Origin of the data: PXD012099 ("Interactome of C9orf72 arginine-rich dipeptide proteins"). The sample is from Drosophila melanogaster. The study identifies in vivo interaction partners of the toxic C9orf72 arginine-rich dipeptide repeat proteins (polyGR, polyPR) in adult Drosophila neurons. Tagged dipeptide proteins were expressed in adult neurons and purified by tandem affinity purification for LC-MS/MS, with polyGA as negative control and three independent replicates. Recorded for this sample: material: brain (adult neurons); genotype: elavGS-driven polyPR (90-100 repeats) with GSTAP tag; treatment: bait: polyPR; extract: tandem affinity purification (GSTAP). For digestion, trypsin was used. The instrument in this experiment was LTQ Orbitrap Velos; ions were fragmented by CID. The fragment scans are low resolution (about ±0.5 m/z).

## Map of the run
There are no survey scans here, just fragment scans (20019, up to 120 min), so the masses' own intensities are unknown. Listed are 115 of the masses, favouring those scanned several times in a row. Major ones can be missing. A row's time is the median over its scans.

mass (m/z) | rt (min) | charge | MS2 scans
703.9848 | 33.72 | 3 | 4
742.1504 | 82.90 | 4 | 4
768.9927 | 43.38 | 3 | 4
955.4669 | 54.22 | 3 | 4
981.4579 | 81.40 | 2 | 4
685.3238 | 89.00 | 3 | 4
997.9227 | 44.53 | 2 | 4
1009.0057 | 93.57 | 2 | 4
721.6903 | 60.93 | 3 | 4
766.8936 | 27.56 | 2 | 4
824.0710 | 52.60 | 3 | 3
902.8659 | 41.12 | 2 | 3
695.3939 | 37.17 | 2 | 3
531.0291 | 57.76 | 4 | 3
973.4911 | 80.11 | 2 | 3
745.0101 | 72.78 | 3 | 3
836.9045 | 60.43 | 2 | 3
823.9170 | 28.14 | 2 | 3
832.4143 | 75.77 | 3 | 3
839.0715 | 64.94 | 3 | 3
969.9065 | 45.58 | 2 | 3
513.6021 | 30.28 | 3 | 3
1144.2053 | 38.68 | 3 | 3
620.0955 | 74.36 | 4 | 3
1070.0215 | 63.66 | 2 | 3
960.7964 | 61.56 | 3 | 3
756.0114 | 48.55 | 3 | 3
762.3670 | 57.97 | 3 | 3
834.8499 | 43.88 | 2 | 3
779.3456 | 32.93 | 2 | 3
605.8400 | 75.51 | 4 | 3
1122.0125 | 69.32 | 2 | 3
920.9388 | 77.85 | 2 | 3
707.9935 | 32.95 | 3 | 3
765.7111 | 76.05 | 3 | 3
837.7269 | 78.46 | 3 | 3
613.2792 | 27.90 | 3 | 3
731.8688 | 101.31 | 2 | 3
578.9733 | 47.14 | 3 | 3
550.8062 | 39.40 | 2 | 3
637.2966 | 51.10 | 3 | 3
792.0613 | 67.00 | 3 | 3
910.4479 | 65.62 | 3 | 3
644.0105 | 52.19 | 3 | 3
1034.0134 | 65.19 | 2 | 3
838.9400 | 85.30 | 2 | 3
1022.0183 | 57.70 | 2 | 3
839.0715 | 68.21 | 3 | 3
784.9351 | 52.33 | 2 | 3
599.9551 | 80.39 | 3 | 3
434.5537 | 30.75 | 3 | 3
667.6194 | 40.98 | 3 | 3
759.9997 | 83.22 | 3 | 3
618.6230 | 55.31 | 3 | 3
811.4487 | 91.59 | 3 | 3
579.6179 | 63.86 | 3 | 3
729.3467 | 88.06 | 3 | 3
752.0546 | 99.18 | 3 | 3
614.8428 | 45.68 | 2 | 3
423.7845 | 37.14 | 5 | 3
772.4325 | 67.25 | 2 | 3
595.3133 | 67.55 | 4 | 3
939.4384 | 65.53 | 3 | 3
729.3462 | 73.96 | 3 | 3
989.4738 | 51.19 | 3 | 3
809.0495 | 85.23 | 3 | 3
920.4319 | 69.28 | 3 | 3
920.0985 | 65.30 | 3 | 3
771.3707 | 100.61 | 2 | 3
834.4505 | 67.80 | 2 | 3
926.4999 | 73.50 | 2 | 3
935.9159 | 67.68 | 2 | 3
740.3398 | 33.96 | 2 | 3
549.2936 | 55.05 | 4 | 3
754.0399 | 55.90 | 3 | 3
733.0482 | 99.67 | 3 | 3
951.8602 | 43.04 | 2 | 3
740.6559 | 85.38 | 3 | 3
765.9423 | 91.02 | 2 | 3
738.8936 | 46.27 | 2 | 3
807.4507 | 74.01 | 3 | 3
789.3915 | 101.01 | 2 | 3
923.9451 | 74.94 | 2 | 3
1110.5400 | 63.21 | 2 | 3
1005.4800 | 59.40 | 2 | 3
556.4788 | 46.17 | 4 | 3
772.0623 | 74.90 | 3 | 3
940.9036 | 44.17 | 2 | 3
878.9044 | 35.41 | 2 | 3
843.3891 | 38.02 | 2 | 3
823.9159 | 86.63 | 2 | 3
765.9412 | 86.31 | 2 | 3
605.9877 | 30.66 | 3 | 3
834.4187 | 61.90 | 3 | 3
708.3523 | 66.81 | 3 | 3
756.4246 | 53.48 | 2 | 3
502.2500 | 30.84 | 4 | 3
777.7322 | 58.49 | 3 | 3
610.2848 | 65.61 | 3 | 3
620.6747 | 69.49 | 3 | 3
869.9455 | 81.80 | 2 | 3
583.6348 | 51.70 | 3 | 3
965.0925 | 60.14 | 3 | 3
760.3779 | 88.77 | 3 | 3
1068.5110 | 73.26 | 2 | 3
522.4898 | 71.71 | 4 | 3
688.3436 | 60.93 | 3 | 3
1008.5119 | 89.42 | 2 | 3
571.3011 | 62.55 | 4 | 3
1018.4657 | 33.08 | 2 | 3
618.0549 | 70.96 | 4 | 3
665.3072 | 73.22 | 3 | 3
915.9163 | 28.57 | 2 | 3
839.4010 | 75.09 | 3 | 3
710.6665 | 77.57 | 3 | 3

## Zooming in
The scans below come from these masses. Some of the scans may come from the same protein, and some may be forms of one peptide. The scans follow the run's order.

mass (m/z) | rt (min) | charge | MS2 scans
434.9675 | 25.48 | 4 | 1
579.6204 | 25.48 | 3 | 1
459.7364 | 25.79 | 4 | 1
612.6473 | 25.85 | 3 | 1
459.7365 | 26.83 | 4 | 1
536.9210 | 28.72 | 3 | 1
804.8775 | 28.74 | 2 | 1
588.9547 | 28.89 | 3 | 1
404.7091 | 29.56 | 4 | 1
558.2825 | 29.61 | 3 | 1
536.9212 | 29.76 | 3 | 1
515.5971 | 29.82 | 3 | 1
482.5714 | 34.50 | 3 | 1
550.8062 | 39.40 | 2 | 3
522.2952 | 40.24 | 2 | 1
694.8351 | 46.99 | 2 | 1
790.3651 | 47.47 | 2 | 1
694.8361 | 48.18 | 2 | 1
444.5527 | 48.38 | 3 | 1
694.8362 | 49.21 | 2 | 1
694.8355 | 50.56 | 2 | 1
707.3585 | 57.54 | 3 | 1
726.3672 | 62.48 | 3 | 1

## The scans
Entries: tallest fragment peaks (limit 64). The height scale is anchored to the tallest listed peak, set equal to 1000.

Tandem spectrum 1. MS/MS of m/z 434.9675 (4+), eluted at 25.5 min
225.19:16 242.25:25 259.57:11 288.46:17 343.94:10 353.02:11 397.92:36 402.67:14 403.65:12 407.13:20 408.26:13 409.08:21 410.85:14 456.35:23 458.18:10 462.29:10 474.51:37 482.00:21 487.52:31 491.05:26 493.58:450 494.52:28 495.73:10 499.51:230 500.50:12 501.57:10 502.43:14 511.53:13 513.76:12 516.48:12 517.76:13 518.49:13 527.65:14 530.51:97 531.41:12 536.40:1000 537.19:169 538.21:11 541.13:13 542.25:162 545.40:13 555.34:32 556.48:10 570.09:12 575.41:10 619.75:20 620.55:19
Proposed sequence: no peptide assigned

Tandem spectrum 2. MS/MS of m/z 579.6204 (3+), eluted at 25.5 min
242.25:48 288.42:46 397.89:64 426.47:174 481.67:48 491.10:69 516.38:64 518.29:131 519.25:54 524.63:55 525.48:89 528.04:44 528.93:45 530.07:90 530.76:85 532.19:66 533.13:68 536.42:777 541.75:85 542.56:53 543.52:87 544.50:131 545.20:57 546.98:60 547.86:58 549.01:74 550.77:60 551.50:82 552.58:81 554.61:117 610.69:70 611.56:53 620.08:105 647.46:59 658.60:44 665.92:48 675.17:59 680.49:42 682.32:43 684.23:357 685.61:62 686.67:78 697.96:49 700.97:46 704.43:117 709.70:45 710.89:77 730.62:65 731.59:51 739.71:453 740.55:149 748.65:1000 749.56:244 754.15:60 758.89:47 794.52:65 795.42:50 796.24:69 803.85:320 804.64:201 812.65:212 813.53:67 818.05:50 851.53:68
Proposed sequence: IQEKEEEFE(cam)NTRK - 35%; alternatively IQEKEEE(cam)FENTRK - 15%; alternatively IQEKE(cam)EEFENTRK - 10%; alternatively IQEKEE(cam)EFENTRK - 10%; alternatively none of these - 30%
Peak assignments for the leading candidate: 518.29 [y4] | 704.43 [y5] | 851.53 [y6] | 426.47 [y6++] | 620.08 [y9++] | 684.23 [y10++] | 748.65 [y11++] | 812.65 [y12++] | 242.25 [b2] | 519.25 [y4 iso1]

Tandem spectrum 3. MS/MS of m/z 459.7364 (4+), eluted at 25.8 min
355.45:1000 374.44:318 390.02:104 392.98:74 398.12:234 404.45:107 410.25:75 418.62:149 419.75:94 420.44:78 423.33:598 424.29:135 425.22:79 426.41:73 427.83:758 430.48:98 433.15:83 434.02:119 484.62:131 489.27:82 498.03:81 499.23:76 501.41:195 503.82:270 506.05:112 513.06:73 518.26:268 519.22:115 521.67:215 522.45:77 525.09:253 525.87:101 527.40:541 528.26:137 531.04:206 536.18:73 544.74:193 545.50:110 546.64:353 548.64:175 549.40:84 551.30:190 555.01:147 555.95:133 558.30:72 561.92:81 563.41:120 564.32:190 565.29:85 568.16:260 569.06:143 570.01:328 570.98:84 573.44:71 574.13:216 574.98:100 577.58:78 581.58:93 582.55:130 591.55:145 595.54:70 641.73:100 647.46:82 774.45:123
Proposed sequence: RIQEKEEEFENTRK - 99%
Peak assignments: 518.26 [y4] | 398.12 [b3] | 595.54 [b9++] | 519.22 [y4 iso1]

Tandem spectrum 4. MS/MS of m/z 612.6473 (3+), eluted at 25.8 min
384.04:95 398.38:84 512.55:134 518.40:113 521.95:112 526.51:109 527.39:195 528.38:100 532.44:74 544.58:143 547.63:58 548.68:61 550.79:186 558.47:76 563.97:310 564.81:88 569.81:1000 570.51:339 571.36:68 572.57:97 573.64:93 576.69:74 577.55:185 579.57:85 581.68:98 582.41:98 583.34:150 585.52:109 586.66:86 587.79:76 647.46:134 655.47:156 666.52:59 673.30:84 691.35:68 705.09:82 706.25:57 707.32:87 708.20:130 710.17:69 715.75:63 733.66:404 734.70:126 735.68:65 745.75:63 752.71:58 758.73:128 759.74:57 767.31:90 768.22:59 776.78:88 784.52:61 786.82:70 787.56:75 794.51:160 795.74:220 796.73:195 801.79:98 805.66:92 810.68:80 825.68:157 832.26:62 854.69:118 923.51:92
Proposed sequence: RIQEKEEEFENTRK - 99%
Peak assignments: 518.40 [y4] | 647.46 [y5] | 794.51 [y6] | 923.51 [y7] | 398.38 [b3] | 527.39 [b4] | 784.52 [b6] | 521.95 [b8++] | 563.97 [b13+++] | 655.47 [b5 or y10++]

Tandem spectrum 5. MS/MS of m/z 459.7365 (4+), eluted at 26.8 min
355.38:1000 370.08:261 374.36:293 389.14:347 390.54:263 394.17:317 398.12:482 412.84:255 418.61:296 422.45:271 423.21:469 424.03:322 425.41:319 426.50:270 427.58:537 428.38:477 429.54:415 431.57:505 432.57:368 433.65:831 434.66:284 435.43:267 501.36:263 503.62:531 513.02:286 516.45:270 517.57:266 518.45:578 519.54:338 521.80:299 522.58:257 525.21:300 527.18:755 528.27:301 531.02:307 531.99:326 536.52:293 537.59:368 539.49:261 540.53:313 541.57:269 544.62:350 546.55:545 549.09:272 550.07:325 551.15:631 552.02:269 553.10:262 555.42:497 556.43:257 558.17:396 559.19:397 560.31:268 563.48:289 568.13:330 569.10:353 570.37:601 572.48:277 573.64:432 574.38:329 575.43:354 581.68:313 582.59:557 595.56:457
Proposed sequence: RIQEKEEEFENTRK - 98%
Peak assignments: 398.12 [b3] | 521.80 [b8++] | 527.18 [b4 or y8++]

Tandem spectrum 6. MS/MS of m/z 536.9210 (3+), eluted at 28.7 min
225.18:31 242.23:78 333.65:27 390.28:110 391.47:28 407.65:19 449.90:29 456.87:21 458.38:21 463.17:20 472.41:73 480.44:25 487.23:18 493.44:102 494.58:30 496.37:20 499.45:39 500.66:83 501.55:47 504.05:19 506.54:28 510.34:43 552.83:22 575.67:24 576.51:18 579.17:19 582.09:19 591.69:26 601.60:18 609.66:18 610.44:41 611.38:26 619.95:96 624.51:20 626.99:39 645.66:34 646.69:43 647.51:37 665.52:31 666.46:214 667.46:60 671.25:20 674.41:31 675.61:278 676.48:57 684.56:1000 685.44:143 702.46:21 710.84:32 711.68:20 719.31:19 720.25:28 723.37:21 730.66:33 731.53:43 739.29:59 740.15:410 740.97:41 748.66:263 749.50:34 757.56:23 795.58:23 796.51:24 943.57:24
Proposed sequence: IQEKE(cam)EEFENTR - 35%; alternatively IQEKEE(cam)EFENTR - 20%; alternatively IQEKEEE(cam)FENTR - 10%; alternatively none of these - 35%
Peak assignments for the leading candidate: 390.28 [y3] | 666.46 [y5] | 795.58 [y6] | 619.95 [y9++] | 684.56 [y10++] | 748.66 [y11++] | 242.23 [b2] | 499.45 [b4] | 943.57 [b7] | 472.41 [b7++] | 610.44 [b9++] | 675.61 [y10-H2O++] | 493.44 [y11-H2O+++] | 225.18 [b2-NH3] | 391.47 [y3 iso1]

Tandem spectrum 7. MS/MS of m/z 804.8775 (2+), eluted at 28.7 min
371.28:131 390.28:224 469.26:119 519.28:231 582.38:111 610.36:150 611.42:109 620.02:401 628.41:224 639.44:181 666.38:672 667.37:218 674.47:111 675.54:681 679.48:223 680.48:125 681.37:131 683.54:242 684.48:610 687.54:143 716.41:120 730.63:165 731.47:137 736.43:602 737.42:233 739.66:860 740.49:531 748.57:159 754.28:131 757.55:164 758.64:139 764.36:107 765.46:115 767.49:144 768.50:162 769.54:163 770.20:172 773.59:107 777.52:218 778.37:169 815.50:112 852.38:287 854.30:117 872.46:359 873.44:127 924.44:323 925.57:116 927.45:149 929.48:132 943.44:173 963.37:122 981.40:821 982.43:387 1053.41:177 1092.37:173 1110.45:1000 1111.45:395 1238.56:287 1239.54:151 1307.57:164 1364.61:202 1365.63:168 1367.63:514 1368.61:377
Proposed sequence: IQEKEEE(cam)FENTR - 85%; alternatively none of these - 15%
Peak assignments: 390.28 [y3] | 519.28 [y4] | 666.38 [y5] | 852.38 [y6] | 981.40 [y7] | 1110.45 [y8] | 1238.56 [y9] | 620.02 [y9++] | 1367.63 [y10] | 684.48 [y10++] | 748.57 [y11++] | 371.28 [b3] | 628.41 [b5] | 943.44 [b7] | 610.36 [b5-H2O] | 667.37 [y5 iso1] | 982.43 [y7 iso1] | 1111.45 [y8 iso1] | 1239.54 [y9 iso1] | 1368.61 [y10 iso1]

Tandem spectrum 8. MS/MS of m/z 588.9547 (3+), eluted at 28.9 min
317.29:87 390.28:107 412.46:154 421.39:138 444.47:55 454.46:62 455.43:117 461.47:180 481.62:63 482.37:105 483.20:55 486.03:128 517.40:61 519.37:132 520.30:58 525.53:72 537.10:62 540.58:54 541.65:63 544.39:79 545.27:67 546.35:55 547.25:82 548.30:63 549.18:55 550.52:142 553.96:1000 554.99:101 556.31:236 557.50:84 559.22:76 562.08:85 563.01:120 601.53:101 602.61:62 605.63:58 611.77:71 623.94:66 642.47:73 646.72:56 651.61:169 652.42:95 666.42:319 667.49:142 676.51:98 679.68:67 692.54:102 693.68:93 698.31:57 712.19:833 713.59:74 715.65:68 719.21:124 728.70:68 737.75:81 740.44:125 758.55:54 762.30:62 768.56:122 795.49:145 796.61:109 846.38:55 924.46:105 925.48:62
Proposed sequence: (cam)-RIQEKEEEFENTR - 45%; alternatively RIQE(cam)KEEEFENTR - 15%; alternatively RIQEKE(cam)EEFENTR - 5%; alternatively none of these - 35%
Peak assignments for the leading candidate: 390.28 [y3] | 519.37 [y4] | 666.42 [y5] | 795.49 [y6] | 924.46 [y7] | 455.43 [b3] | 421.39 [b6++] | 486.03 [b7++] | 550.52 [b8++] | 623.94 [b9++] | 412.46 [b6-H2O++] | 520.30 [y4 iso1] | 667.49 [y5 iso1] | 925.48 [y7 iso1]

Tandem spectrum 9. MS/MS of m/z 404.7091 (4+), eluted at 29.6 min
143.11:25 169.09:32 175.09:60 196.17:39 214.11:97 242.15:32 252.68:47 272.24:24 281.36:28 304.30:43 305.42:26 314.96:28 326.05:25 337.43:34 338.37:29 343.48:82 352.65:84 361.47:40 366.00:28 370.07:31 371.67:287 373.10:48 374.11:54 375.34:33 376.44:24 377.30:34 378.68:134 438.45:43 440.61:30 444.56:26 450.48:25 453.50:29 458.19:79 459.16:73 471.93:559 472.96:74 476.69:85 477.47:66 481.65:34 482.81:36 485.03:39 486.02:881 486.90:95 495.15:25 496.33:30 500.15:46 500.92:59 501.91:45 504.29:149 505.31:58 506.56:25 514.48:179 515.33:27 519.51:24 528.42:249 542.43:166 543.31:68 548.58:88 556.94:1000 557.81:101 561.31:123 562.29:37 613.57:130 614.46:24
Proposed sequence: ARDDAREQLGISER - 99%
Peak assignments: 175.09 [y1] | 504.29 [y4] | 561.31 [y5] | 458.19 [b4] | 343.48 [b6++] | 471.93 [b8++] | 528.42 [b9++] | 352.65 [b9+++] | 556.94 [b10++] | 371.67 [b10+++] | 613.57 [b11++] | 505.31 [y4 iso1] | 562.29 [y5 iso1]

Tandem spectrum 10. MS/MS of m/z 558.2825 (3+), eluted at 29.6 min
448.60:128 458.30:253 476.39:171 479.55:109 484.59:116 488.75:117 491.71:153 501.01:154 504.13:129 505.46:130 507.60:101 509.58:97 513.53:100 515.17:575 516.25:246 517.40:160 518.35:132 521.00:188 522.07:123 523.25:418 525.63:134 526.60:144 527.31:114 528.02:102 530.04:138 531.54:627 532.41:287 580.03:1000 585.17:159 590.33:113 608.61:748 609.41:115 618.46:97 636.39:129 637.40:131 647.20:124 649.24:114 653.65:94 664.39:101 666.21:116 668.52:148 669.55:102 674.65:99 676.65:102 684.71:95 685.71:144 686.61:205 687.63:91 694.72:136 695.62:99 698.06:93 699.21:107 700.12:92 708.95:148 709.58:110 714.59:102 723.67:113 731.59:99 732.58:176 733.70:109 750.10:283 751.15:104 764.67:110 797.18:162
Proposed sequence: unknown

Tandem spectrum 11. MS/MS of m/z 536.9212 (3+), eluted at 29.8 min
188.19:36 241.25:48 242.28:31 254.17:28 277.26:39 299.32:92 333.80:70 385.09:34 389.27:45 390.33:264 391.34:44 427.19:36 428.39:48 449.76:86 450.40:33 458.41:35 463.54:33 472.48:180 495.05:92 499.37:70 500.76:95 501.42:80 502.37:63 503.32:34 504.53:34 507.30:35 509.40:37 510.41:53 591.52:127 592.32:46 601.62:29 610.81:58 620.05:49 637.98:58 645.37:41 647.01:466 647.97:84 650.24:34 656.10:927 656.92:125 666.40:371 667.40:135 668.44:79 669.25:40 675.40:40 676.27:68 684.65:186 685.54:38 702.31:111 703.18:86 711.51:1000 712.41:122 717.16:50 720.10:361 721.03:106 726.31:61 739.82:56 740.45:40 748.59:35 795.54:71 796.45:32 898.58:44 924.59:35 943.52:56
Same neutral mass as scan 7, at another charge. A modification may sit on another residue here, which would move the fragments between the two sites. Shared peaks include scan 7's b7, y3 and y5.
Proposed sequence: (cam)-IQEKEEEFENTR - 70%; alternatively none of these - 30%
Peak assignments: 390.33 [y3] | 666.40 [y5] | 795.54 [y6] | 924.59 [y7] | 591.52 [y9++] | 656.10 [y10++] | 720.10 [y11++] | 299.32 [b2] | 428.39 [b3] | 943.52 [b7] | 472.48 [b7++] | 647.01 [y10-H2O++] | 391.34 [y3 iso1]

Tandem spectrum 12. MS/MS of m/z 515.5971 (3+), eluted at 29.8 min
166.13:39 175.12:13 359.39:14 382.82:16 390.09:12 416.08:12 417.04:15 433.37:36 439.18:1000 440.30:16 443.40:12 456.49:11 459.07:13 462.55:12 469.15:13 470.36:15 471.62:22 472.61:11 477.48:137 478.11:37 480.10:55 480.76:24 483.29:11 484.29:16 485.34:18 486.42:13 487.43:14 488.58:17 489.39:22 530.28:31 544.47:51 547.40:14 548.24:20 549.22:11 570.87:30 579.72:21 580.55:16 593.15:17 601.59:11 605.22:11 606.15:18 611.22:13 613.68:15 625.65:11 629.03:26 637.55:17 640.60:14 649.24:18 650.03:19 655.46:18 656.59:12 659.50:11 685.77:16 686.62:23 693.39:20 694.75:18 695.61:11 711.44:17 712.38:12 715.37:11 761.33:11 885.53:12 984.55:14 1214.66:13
Proposed sequence: DDAREQLGISERR - 90%
Peak assignments: 166.13 [y2++] | 480.10 [y8++] | 544.47 [y9++] | 439.18 [y11+++] | 477.48 [y12+++] | 530.28 [y4-NH3]

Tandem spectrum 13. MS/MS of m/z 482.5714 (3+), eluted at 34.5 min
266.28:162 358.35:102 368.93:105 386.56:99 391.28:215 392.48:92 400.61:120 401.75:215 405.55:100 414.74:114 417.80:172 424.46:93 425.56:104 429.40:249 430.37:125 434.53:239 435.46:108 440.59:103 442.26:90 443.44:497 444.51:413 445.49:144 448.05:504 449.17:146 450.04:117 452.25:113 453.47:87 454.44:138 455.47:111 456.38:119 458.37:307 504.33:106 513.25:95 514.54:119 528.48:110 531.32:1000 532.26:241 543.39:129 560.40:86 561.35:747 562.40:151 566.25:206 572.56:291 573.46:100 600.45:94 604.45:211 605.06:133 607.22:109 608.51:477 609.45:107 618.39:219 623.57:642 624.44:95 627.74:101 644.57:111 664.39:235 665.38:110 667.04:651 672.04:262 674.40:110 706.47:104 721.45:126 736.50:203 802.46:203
Against scan 9, this peptide measures about 170.11 Da lighter. Shared peaks include scan 9's y4 and y5. Moved by the same mass, divided by the ion's charge: that scan's b9++ to 443.44 (b7++ here), b11++ to 528.48 (b9++ here).
Proposed sequence: DDARE(cam)QLGISER - 75%; alternatively DDAREQLGISE(cam)R - 10%; alternatively none of these - 15%
Peak assignments for the leading candidate: 391.28 [y3] | 504.33 [y4] | 561.35 [y5] | 674.40 [y6] | 802.46 [y7] | 401.75 [y7++] | 608.51 [y10++] | 458.37 [b4] | 443.44 [b7++] | 528.48 [b9++] | 562.40 [y5 iso1]

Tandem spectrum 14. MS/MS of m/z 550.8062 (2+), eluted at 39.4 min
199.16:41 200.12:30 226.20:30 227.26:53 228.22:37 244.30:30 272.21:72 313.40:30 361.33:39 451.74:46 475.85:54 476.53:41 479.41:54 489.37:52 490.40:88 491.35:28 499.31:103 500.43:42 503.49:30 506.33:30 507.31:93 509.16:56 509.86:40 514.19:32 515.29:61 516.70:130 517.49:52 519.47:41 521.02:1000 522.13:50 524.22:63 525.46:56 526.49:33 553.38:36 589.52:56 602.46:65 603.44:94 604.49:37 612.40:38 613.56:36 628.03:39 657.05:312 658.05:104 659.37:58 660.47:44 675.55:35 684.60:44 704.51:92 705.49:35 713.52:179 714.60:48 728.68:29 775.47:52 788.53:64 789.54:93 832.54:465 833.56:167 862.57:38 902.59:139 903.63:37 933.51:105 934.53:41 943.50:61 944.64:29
Proposed sequence: AQLE(cam)LSQVR - 40%; alternatively none of these - 60%
Peak assignments: 489.37 [y4] | 602.46 [y5] | 788.53 [y6] | 313.40 [b3] | 499.31 [b4] | 612.40 [b5] | 500.43 [b4 iso1]

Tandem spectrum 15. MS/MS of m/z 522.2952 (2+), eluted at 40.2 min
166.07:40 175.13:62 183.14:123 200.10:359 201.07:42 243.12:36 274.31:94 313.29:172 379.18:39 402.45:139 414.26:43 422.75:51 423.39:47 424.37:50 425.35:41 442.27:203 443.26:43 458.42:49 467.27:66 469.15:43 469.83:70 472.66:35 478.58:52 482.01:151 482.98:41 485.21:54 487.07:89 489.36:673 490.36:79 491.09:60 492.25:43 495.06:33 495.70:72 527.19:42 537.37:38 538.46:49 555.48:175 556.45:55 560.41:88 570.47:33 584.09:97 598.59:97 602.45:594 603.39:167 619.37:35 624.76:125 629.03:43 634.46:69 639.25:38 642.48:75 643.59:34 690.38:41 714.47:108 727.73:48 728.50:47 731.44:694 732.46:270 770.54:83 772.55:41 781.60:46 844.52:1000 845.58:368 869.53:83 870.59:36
Proposed sequence: AQLELSQVR - 99%
Peak assignments: 175.13 [y1] | 274.31 [y2] | 402.45 [y3] | 489.36 [y4] | 602.45 [y5] | 731.44 [y6] | 844.52 [y7] | 487.07 [y8++] | 200.10 [b2] | 313.29 [b3] | 442.27 [b4] | 555.48 [b5] | 642.48 [b6] | 770.54 [b7] | 869.53 [b8] | 714.47 [y6-NH3] | 183.14 [b2-NH3] | 424.37 [b4-H2O] | 537.37 [b5-H2O] | 538.46 [b5-NH3] | 443.26 [b4 iso1] | 490.36 [y4 iso1] | 556.45 [b5 iso1] | 603.39 [y5 iso1] | 643.59 [b6 iso1] | 732.46 [y6 iso1] | 845.58 [y7 iso1] | 870.59 [b8 iso1]

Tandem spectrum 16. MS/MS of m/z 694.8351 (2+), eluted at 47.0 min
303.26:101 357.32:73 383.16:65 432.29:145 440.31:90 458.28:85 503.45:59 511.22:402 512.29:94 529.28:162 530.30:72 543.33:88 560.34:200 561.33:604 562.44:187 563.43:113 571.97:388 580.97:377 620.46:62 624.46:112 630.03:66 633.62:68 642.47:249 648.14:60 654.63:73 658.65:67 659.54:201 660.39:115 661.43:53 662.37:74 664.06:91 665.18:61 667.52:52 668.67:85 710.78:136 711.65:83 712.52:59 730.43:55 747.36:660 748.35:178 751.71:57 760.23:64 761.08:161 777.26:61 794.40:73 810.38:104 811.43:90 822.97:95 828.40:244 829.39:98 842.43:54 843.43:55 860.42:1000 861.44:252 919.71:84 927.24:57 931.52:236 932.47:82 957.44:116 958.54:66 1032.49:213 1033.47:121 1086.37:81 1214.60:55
Proposed sequence: DIQTALE(cam)EEQR - 90%
Peak assignments: 303.26 [y2] | 432.29 [y3] | 561.33 [y4] | 747.36 [y5] | 860.42 [y6] | 931.52 [y7] | 1032.49 [y8] | 580.97 [y9++] | 357.32 [b3] | 458.28 [b4] | 529.28 [b5] | 642.47 [b6] | 828.40 [b7] | 957.44 [b8] | 1214.60 [b10] | 543.33 [y4-H2O] | 730.43 [y5-NH3] | 842.43 [y6-H2O] | 843.43 [y6-NH3] | 571.97 [y9-H2O++] | 440.31 [b4-H2O] | 511.22 [b5-H2O] | 624.46 [b6-H2O] | 810.38 [b7-H2O] | 530.30 [b5 iso1] | 562.44 [y4 iso1] | 748.35 [y5 iso1] | 829.39 [b7 iso1] | 861.44 [y6 iso1] | 932.47 [y7 iso1] | 958.54 [b8 iso1] | 1033.47 [y8 iso1]

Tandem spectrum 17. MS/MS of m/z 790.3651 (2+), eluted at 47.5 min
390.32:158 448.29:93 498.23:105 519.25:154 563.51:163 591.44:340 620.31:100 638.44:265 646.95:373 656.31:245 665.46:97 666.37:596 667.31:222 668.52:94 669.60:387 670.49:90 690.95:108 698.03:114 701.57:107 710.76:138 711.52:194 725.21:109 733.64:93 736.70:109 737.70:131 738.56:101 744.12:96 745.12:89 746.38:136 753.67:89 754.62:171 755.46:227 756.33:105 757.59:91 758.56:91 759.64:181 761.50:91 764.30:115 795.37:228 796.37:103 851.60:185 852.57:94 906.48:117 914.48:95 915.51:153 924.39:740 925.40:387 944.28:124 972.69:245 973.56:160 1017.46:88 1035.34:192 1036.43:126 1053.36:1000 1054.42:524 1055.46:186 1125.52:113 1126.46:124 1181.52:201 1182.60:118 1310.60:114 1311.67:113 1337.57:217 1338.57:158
Proposed sequence: unknown

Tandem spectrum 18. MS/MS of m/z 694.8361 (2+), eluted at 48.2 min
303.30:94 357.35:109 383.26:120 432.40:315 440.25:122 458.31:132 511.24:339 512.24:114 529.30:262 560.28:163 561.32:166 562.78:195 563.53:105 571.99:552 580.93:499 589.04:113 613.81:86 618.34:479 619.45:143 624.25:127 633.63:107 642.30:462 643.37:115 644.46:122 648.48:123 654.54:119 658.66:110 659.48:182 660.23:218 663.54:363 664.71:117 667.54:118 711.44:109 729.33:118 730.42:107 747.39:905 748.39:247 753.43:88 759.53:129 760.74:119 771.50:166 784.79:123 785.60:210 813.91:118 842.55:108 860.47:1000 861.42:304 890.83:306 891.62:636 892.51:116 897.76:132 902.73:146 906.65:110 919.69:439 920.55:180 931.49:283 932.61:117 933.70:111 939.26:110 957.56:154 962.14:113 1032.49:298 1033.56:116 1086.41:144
The same precursor as scan 16. A modification may sit on another residue here, which would move the fragments between the two sites. Recurring here: that scan's b8, y2, y3, y5, y6, y7, y8 and y9++.
Proposed sequence: DIQTALEE(cam)EQR - 70%; alternatively none of these - 30%
Peak assignments: 303.30 [y2] | 432.40 [y3] | 618.34 [y4] | 747.39 [y5] | 860.47 [y6] | 931.49 [y7] | 1032.49 [y8] | 580.93 [y9++] | 357.35 [b3] | 458.31 [b4] | 529.30 [b5] | 642.30 [b6] | 771.50 [b7] | 957.56 [b8] | 729.33 [y5-H2O] | 440.25 [b4-H2O] | 753.43 [b7-H2O] | 619.45 [y4 iso1] | 643.37 [b6 iso1] | 748.39 [y5 iso1] | 861.42 [y6 iso1] | 932.61 [y7 iso1] | 1033.56 [y8 iso1]

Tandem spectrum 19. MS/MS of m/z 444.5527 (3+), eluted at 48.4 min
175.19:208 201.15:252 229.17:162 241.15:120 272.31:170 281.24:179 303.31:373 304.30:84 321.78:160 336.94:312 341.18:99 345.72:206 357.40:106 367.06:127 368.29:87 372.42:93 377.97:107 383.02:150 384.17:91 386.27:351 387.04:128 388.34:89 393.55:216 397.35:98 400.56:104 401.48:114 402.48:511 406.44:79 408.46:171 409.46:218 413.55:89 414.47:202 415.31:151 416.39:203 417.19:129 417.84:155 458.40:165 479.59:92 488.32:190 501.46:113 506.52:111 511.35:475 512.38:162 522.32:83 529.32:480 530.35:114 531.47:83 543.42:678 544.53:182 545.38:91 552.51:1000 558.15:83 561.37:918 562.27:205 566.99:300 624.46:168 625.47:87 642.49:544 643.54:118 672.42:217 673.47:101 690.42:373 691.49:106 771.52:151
Against scan 16, this peptide measures about 57.02 Da lighter. The peaks in common include that scan's b4, b5, b6, y2 and y4. Moved by the same mass, divided by the ion's charge: scan 16's b7 to 771.52, y5 to 690.42, y9++ to 552.51.
Proposed sequence: DIQTALEEEQR - 99%
Peak assignments: 175.19 [y1] | 303.31 [y2] | 561.37 [y4] | 690.42 [y5] | 345.72 [y5++] | 402.48 [y6++] | 488.32 [y8++] | 552.51 [y9++] | 229.17 [b2] | 458.40 [b4] | 529.32 [b5] | 642.49 [b6] | 321.78 [b6++] | 771.52 [b7] | 386.27 [b7++] | 511.35 [b5-H2O] | 624.46 [b6-H2O] | 512.38 [b5-H2O iso1] | 530.35 [b5 iso1] | 562.27 [y4 iso1] | 625.47 [b6-H2O iso1] | 643.54 [b6 iso1] | 691.49 [y5 iso1]

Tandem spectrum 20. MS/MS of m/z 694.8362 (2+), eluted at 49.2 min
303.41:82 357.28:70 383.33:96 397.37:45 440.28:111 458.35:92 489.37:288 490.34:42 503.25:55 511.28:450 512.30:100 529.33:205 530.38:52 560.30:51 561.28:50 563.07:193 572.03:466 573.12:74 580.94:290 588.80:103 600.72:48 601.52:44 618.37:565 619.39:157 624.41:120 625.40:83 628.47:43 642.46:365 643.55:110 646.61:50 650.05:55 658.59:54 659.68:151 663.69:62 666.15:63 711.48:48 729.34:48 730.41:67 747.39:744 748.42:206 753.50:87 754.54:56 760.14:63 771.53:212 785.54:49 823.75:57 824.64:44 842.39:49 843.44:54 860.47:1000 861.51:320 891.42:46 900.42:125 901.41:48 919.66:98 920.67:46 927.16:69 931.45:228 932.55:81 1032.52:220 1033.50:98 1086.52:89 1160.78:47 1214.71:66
Same precursor as scan 16, but 2 min later. A modification may sit on another residue here, which would move the fragments between the two sites. Recurring here: scan 16's b6, b10, y2, y5, y6, y7, y8 and y9++.
Proposed sequence: DIQTALEEE(cam)QR - 90%
Peak assignments: 303.41 [y2] | 489.37 [y3] | 618.37 [y4] | 747.39 [y5] | 860.47 [y6] | 931.45 [y7] | 1032.52 [y8] | 580.94 [y9++] | 357.28 [b3] | 458.35 [b4] | 529.33 [b5] | 642.46 [b6] | 771.53 [b7] | 900.42 [b8] | 1086.52 [b9] | 1214.71 [b10] | 729.34 [y5-H2O] | 730.41 [y5-NH3] | 842.39 [y6-H2O] | 843.44 [y6-NH3] | 572.03 [y9-H2O++] | 440.28 [b4-H2O] | 511.28 [b5-H2O] | 624.41 [b6-H2O] | 753.50 [b7-H2O] | 490.34 [y3 iso1] | 530.38 [b5 iso1] | 619.39 [y4 iso1] | 643.55 [b6 iso1] | 748.42 [y5 iso1] | 861.51 [y6 iso1] | 901.41 [b8 iso1] | 932.55 [y7 iso1] | 1033.50 [y8 iso1]

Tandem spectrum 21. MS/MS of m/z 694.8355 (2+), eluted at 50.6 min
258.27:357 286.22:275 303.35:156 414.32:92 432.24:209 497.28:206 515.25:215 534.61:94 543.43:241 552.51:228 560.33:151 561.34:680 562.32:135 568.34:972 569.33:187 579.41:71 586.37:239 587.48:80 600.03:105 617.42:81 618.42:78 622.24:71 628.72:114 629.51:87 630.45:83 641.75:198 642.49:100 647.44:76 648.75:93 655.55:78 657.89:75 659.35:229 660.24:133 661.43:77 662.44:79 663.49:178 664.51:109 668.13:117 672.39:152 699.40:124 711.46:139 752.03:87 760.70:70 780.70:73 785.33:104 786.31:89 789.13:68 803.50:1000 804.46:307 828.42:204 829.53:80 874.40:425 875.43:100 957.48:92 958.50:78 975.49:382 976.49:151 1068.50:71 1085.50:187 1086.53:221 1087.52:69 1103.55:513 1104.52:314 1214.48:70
Same precursor as scan 16, but 4 min later. A modification may sit on another residue here, which would move the fragments between the two sites. Recurring here: scan 16's b7, b8, b10, y2, y3 and y4.
Proposed sequence: (cam)-DIQTALEEEQR - 65%; alternatively D(cam)IQTALEEEQR - 10%; alternatively none of these - 25%
Peak assignments for the leading candidate: 303.35 [y2] | 432.24 [y3] | 561.34 [y4] | 803.50 [y6] | 874.40 [y7] | 975.49 [y8] | 1103.55 [y9] | 552.51 [y9++] | 515.25 [b4] | 586.37 [b5] | 699.40 [b6] | 828.42 [b7] | 957.48 [b8] | 1086.53 [b9] | 1214.48 [b10] | 1085.50 [y9-H2O] | 497.28 [b4-H2O] | 568.34 [b5-H2O] | 1068.50 [b9-H2O] | 258.27 [a2] | 286.22 [b2 or y2-NH3] | 414.32 [b3 or y3-H2O] | 562.32 [y4 iso1] | 587.48 [b5 iso1] | 804.46 [y6 iso1] | 829.53 [b7 iso1] | 875.43 [y7 iso1] | 976.49 [y8 iso1] | 1087.52 [b9 iso1] | 1104.52 [y9 iso1]

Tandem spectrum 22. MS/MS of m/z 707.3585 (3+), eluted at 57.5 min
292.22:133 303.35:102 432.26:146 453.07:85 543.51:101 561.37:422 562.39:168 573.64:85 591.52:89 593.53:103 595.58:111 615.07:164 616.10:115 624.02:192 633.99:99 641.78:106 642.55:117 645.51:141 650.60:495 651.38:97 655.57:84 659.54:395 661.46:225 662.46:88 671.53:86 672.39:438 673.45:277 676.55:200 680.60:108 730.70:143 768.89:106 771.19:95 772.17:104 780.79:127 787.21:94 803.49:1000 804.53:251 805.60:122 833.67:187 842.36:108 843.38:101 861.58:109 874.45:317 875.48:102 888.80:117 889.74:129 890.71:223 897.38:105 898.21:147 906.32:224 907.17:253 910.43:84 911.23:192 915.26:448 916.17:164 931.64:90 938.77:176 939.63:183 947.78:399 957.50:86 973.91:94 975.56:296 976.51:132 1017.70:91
Against scan 16, the neutral mass is about 731.40 Da heavier. Shared peaks include that scan's y2, y3 and y4.
Proposed sequence: YQQQLKDIQTALEEEQR - 99%
Peak assignments: 303.35 [y2] | 432.26 [y3] | 561.37 [y4] | 803.49 [y6] | 874.45 [y7] | 975.56 [y8] | 730.70 [y12++] | 787.21 [y13++] | 915.26 [y15++] | 292.22 [b2] | 661.46 [b5] | 1017.70 [b8] | 573.64 [b9++] | 624.02 [b10++] | 659.54 [b11++] | 672.39 [y5-H2O] | 650.60 [b11-H2O++] | 562.39 [y4 iso1] | 662.46 [b5 iso1] | 804.53 [y6 iso1] | 875.48 [y7 iso1] | 976.51 [y8 iso1]

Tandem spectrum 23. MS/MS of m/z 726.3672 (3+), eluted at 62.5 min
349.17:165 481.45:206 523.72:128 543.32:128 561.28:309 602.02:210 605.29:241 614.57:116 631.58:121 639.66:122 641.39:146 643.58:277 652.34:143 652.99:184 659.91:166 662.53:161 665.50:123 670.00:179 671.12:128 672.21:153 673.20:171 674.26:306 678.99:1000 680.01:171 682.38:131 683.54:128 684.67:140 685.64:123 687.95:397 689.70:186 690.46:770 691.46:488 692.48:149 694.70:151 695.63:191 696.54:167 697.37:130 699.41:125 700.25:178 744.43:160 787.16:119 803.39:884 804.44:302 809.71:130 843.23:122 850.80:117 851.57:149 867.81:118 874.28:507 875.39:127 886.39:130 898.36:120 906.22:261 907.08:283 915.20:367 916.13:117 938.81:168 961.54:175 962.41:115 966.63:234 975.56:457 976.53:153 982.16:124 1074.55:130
Against scan 22, the neutral mass is about 57.03 Da heavier. Recurring here: that scan's y4, y6, y7, y8, y13++ and y15++. Moved by the same mass, divided by the ion's charge: scan 22's b2 to 349.17, b8 to 1074.55, b9++ to 602.02, b10++ to 652.34, b11++ to 687.95.
Proposed sequence: (cam)-YQQQLKDIQTALEEEQR - 65%; alternatively none of these - 35%
Peak assignments: 561.28 [y4] | 690.46 [y5] | 803.39 [y6] | 874.28 [y7] | 975.56 [y8] | 787.16 [y13++] | 915.20 [y15++] | 349.17 [b2] | 605.29 [b4] | 961.54 [b7] | 1074.55 [b8] | 602.02 [b9++] | 652.34 [b10++] | 687.95 [b11++] | 744.43 [b12++] | 678.99 [b11-H2O++] | 543.32 [y4-H2O or y9-H2O++] | 804.44 [y6 iso1] | 875.39 [y7 iso1] | 962.41 [b7 iso1] | 976.53 [y8 iso1]

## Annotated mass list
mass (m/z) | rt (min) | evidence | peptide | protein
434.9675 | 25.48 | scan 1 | unassigned | -
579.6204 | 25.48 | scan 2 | IQEKEEEFE(cam)NTRK (only a guess) | Mhc, if the peptide is right
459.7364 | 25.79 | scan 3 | RIQEKEEEFENTRK | Mhc
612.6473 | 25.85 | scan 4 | RIQEKEEEFENTRK | Mhc
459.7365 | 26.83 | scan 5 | RIQEKEEEFENTRK | Mhc
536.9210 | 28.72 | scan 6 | IQEKE(cam)EEFENTR (only a guess) | Mhc, if the peptide is right
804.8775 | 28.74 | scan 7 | IQEKEEE(cam)FENTR | Mhc
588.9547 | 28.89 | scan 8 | (cam)-RIQEKEEEFENTR (only a guess) | Mhc, if the peptide is right
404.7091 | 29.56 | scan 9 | ARDDAREQLGISER | Mhc
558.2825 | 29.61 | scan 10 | unassigned | -
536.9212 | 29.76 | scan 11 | (cam)-IQEKEEEFENTR (uncertain) | Mhc, if the peptide is right
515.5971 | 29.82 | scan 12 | DDAREQLGISERR | Mhc
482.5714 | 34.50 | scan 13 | DDARE(cam)QLGISER (site uncertain) | Mhc
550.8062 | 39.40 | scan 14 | AQLE(cam)LSQVR (only a guess) | Mhc, if the peptide is right
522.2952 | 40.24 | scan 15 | AQLELSQVR | Mhc
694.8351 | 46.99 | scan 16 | DIQTALE(cam)EEQR | Mhc
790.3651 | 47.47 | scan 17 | unassigned | -
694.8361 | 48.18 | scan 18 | DIQTALEE(cam)EQR (uncertain) | Mhc, if the peptide is right
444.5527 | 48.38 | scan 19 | DIQTALEEEQR | Mhc
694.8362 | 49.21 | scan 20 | DIQTALEEE(cam)QR | Mhc
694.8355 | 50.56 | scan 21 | (cam)-DIQTALEEEQR (uncertain) | Mhc, if the peptide is right
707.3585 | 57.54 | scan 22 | YQQQLKDIQTALEEEQR | Mhc
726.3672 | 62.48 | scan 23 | (cam)-YQQQLKDIQTALEEEQR (uncertain) | Mhc, if the peptide is right

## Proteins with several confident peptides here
- Scans 3, 4, 5, 7, 9, 12, 13, 15, 16, 19, 20 and 22: 8 peptides of Myosin heavy chain, muscle (Mhc, P05661). These scans cover residues 1560-1568, 1574-1587 and 1645-1676 of its 1962 residues. Scans 2, 6, 8, 11, 14, 18, 21 and 23 may belong here too.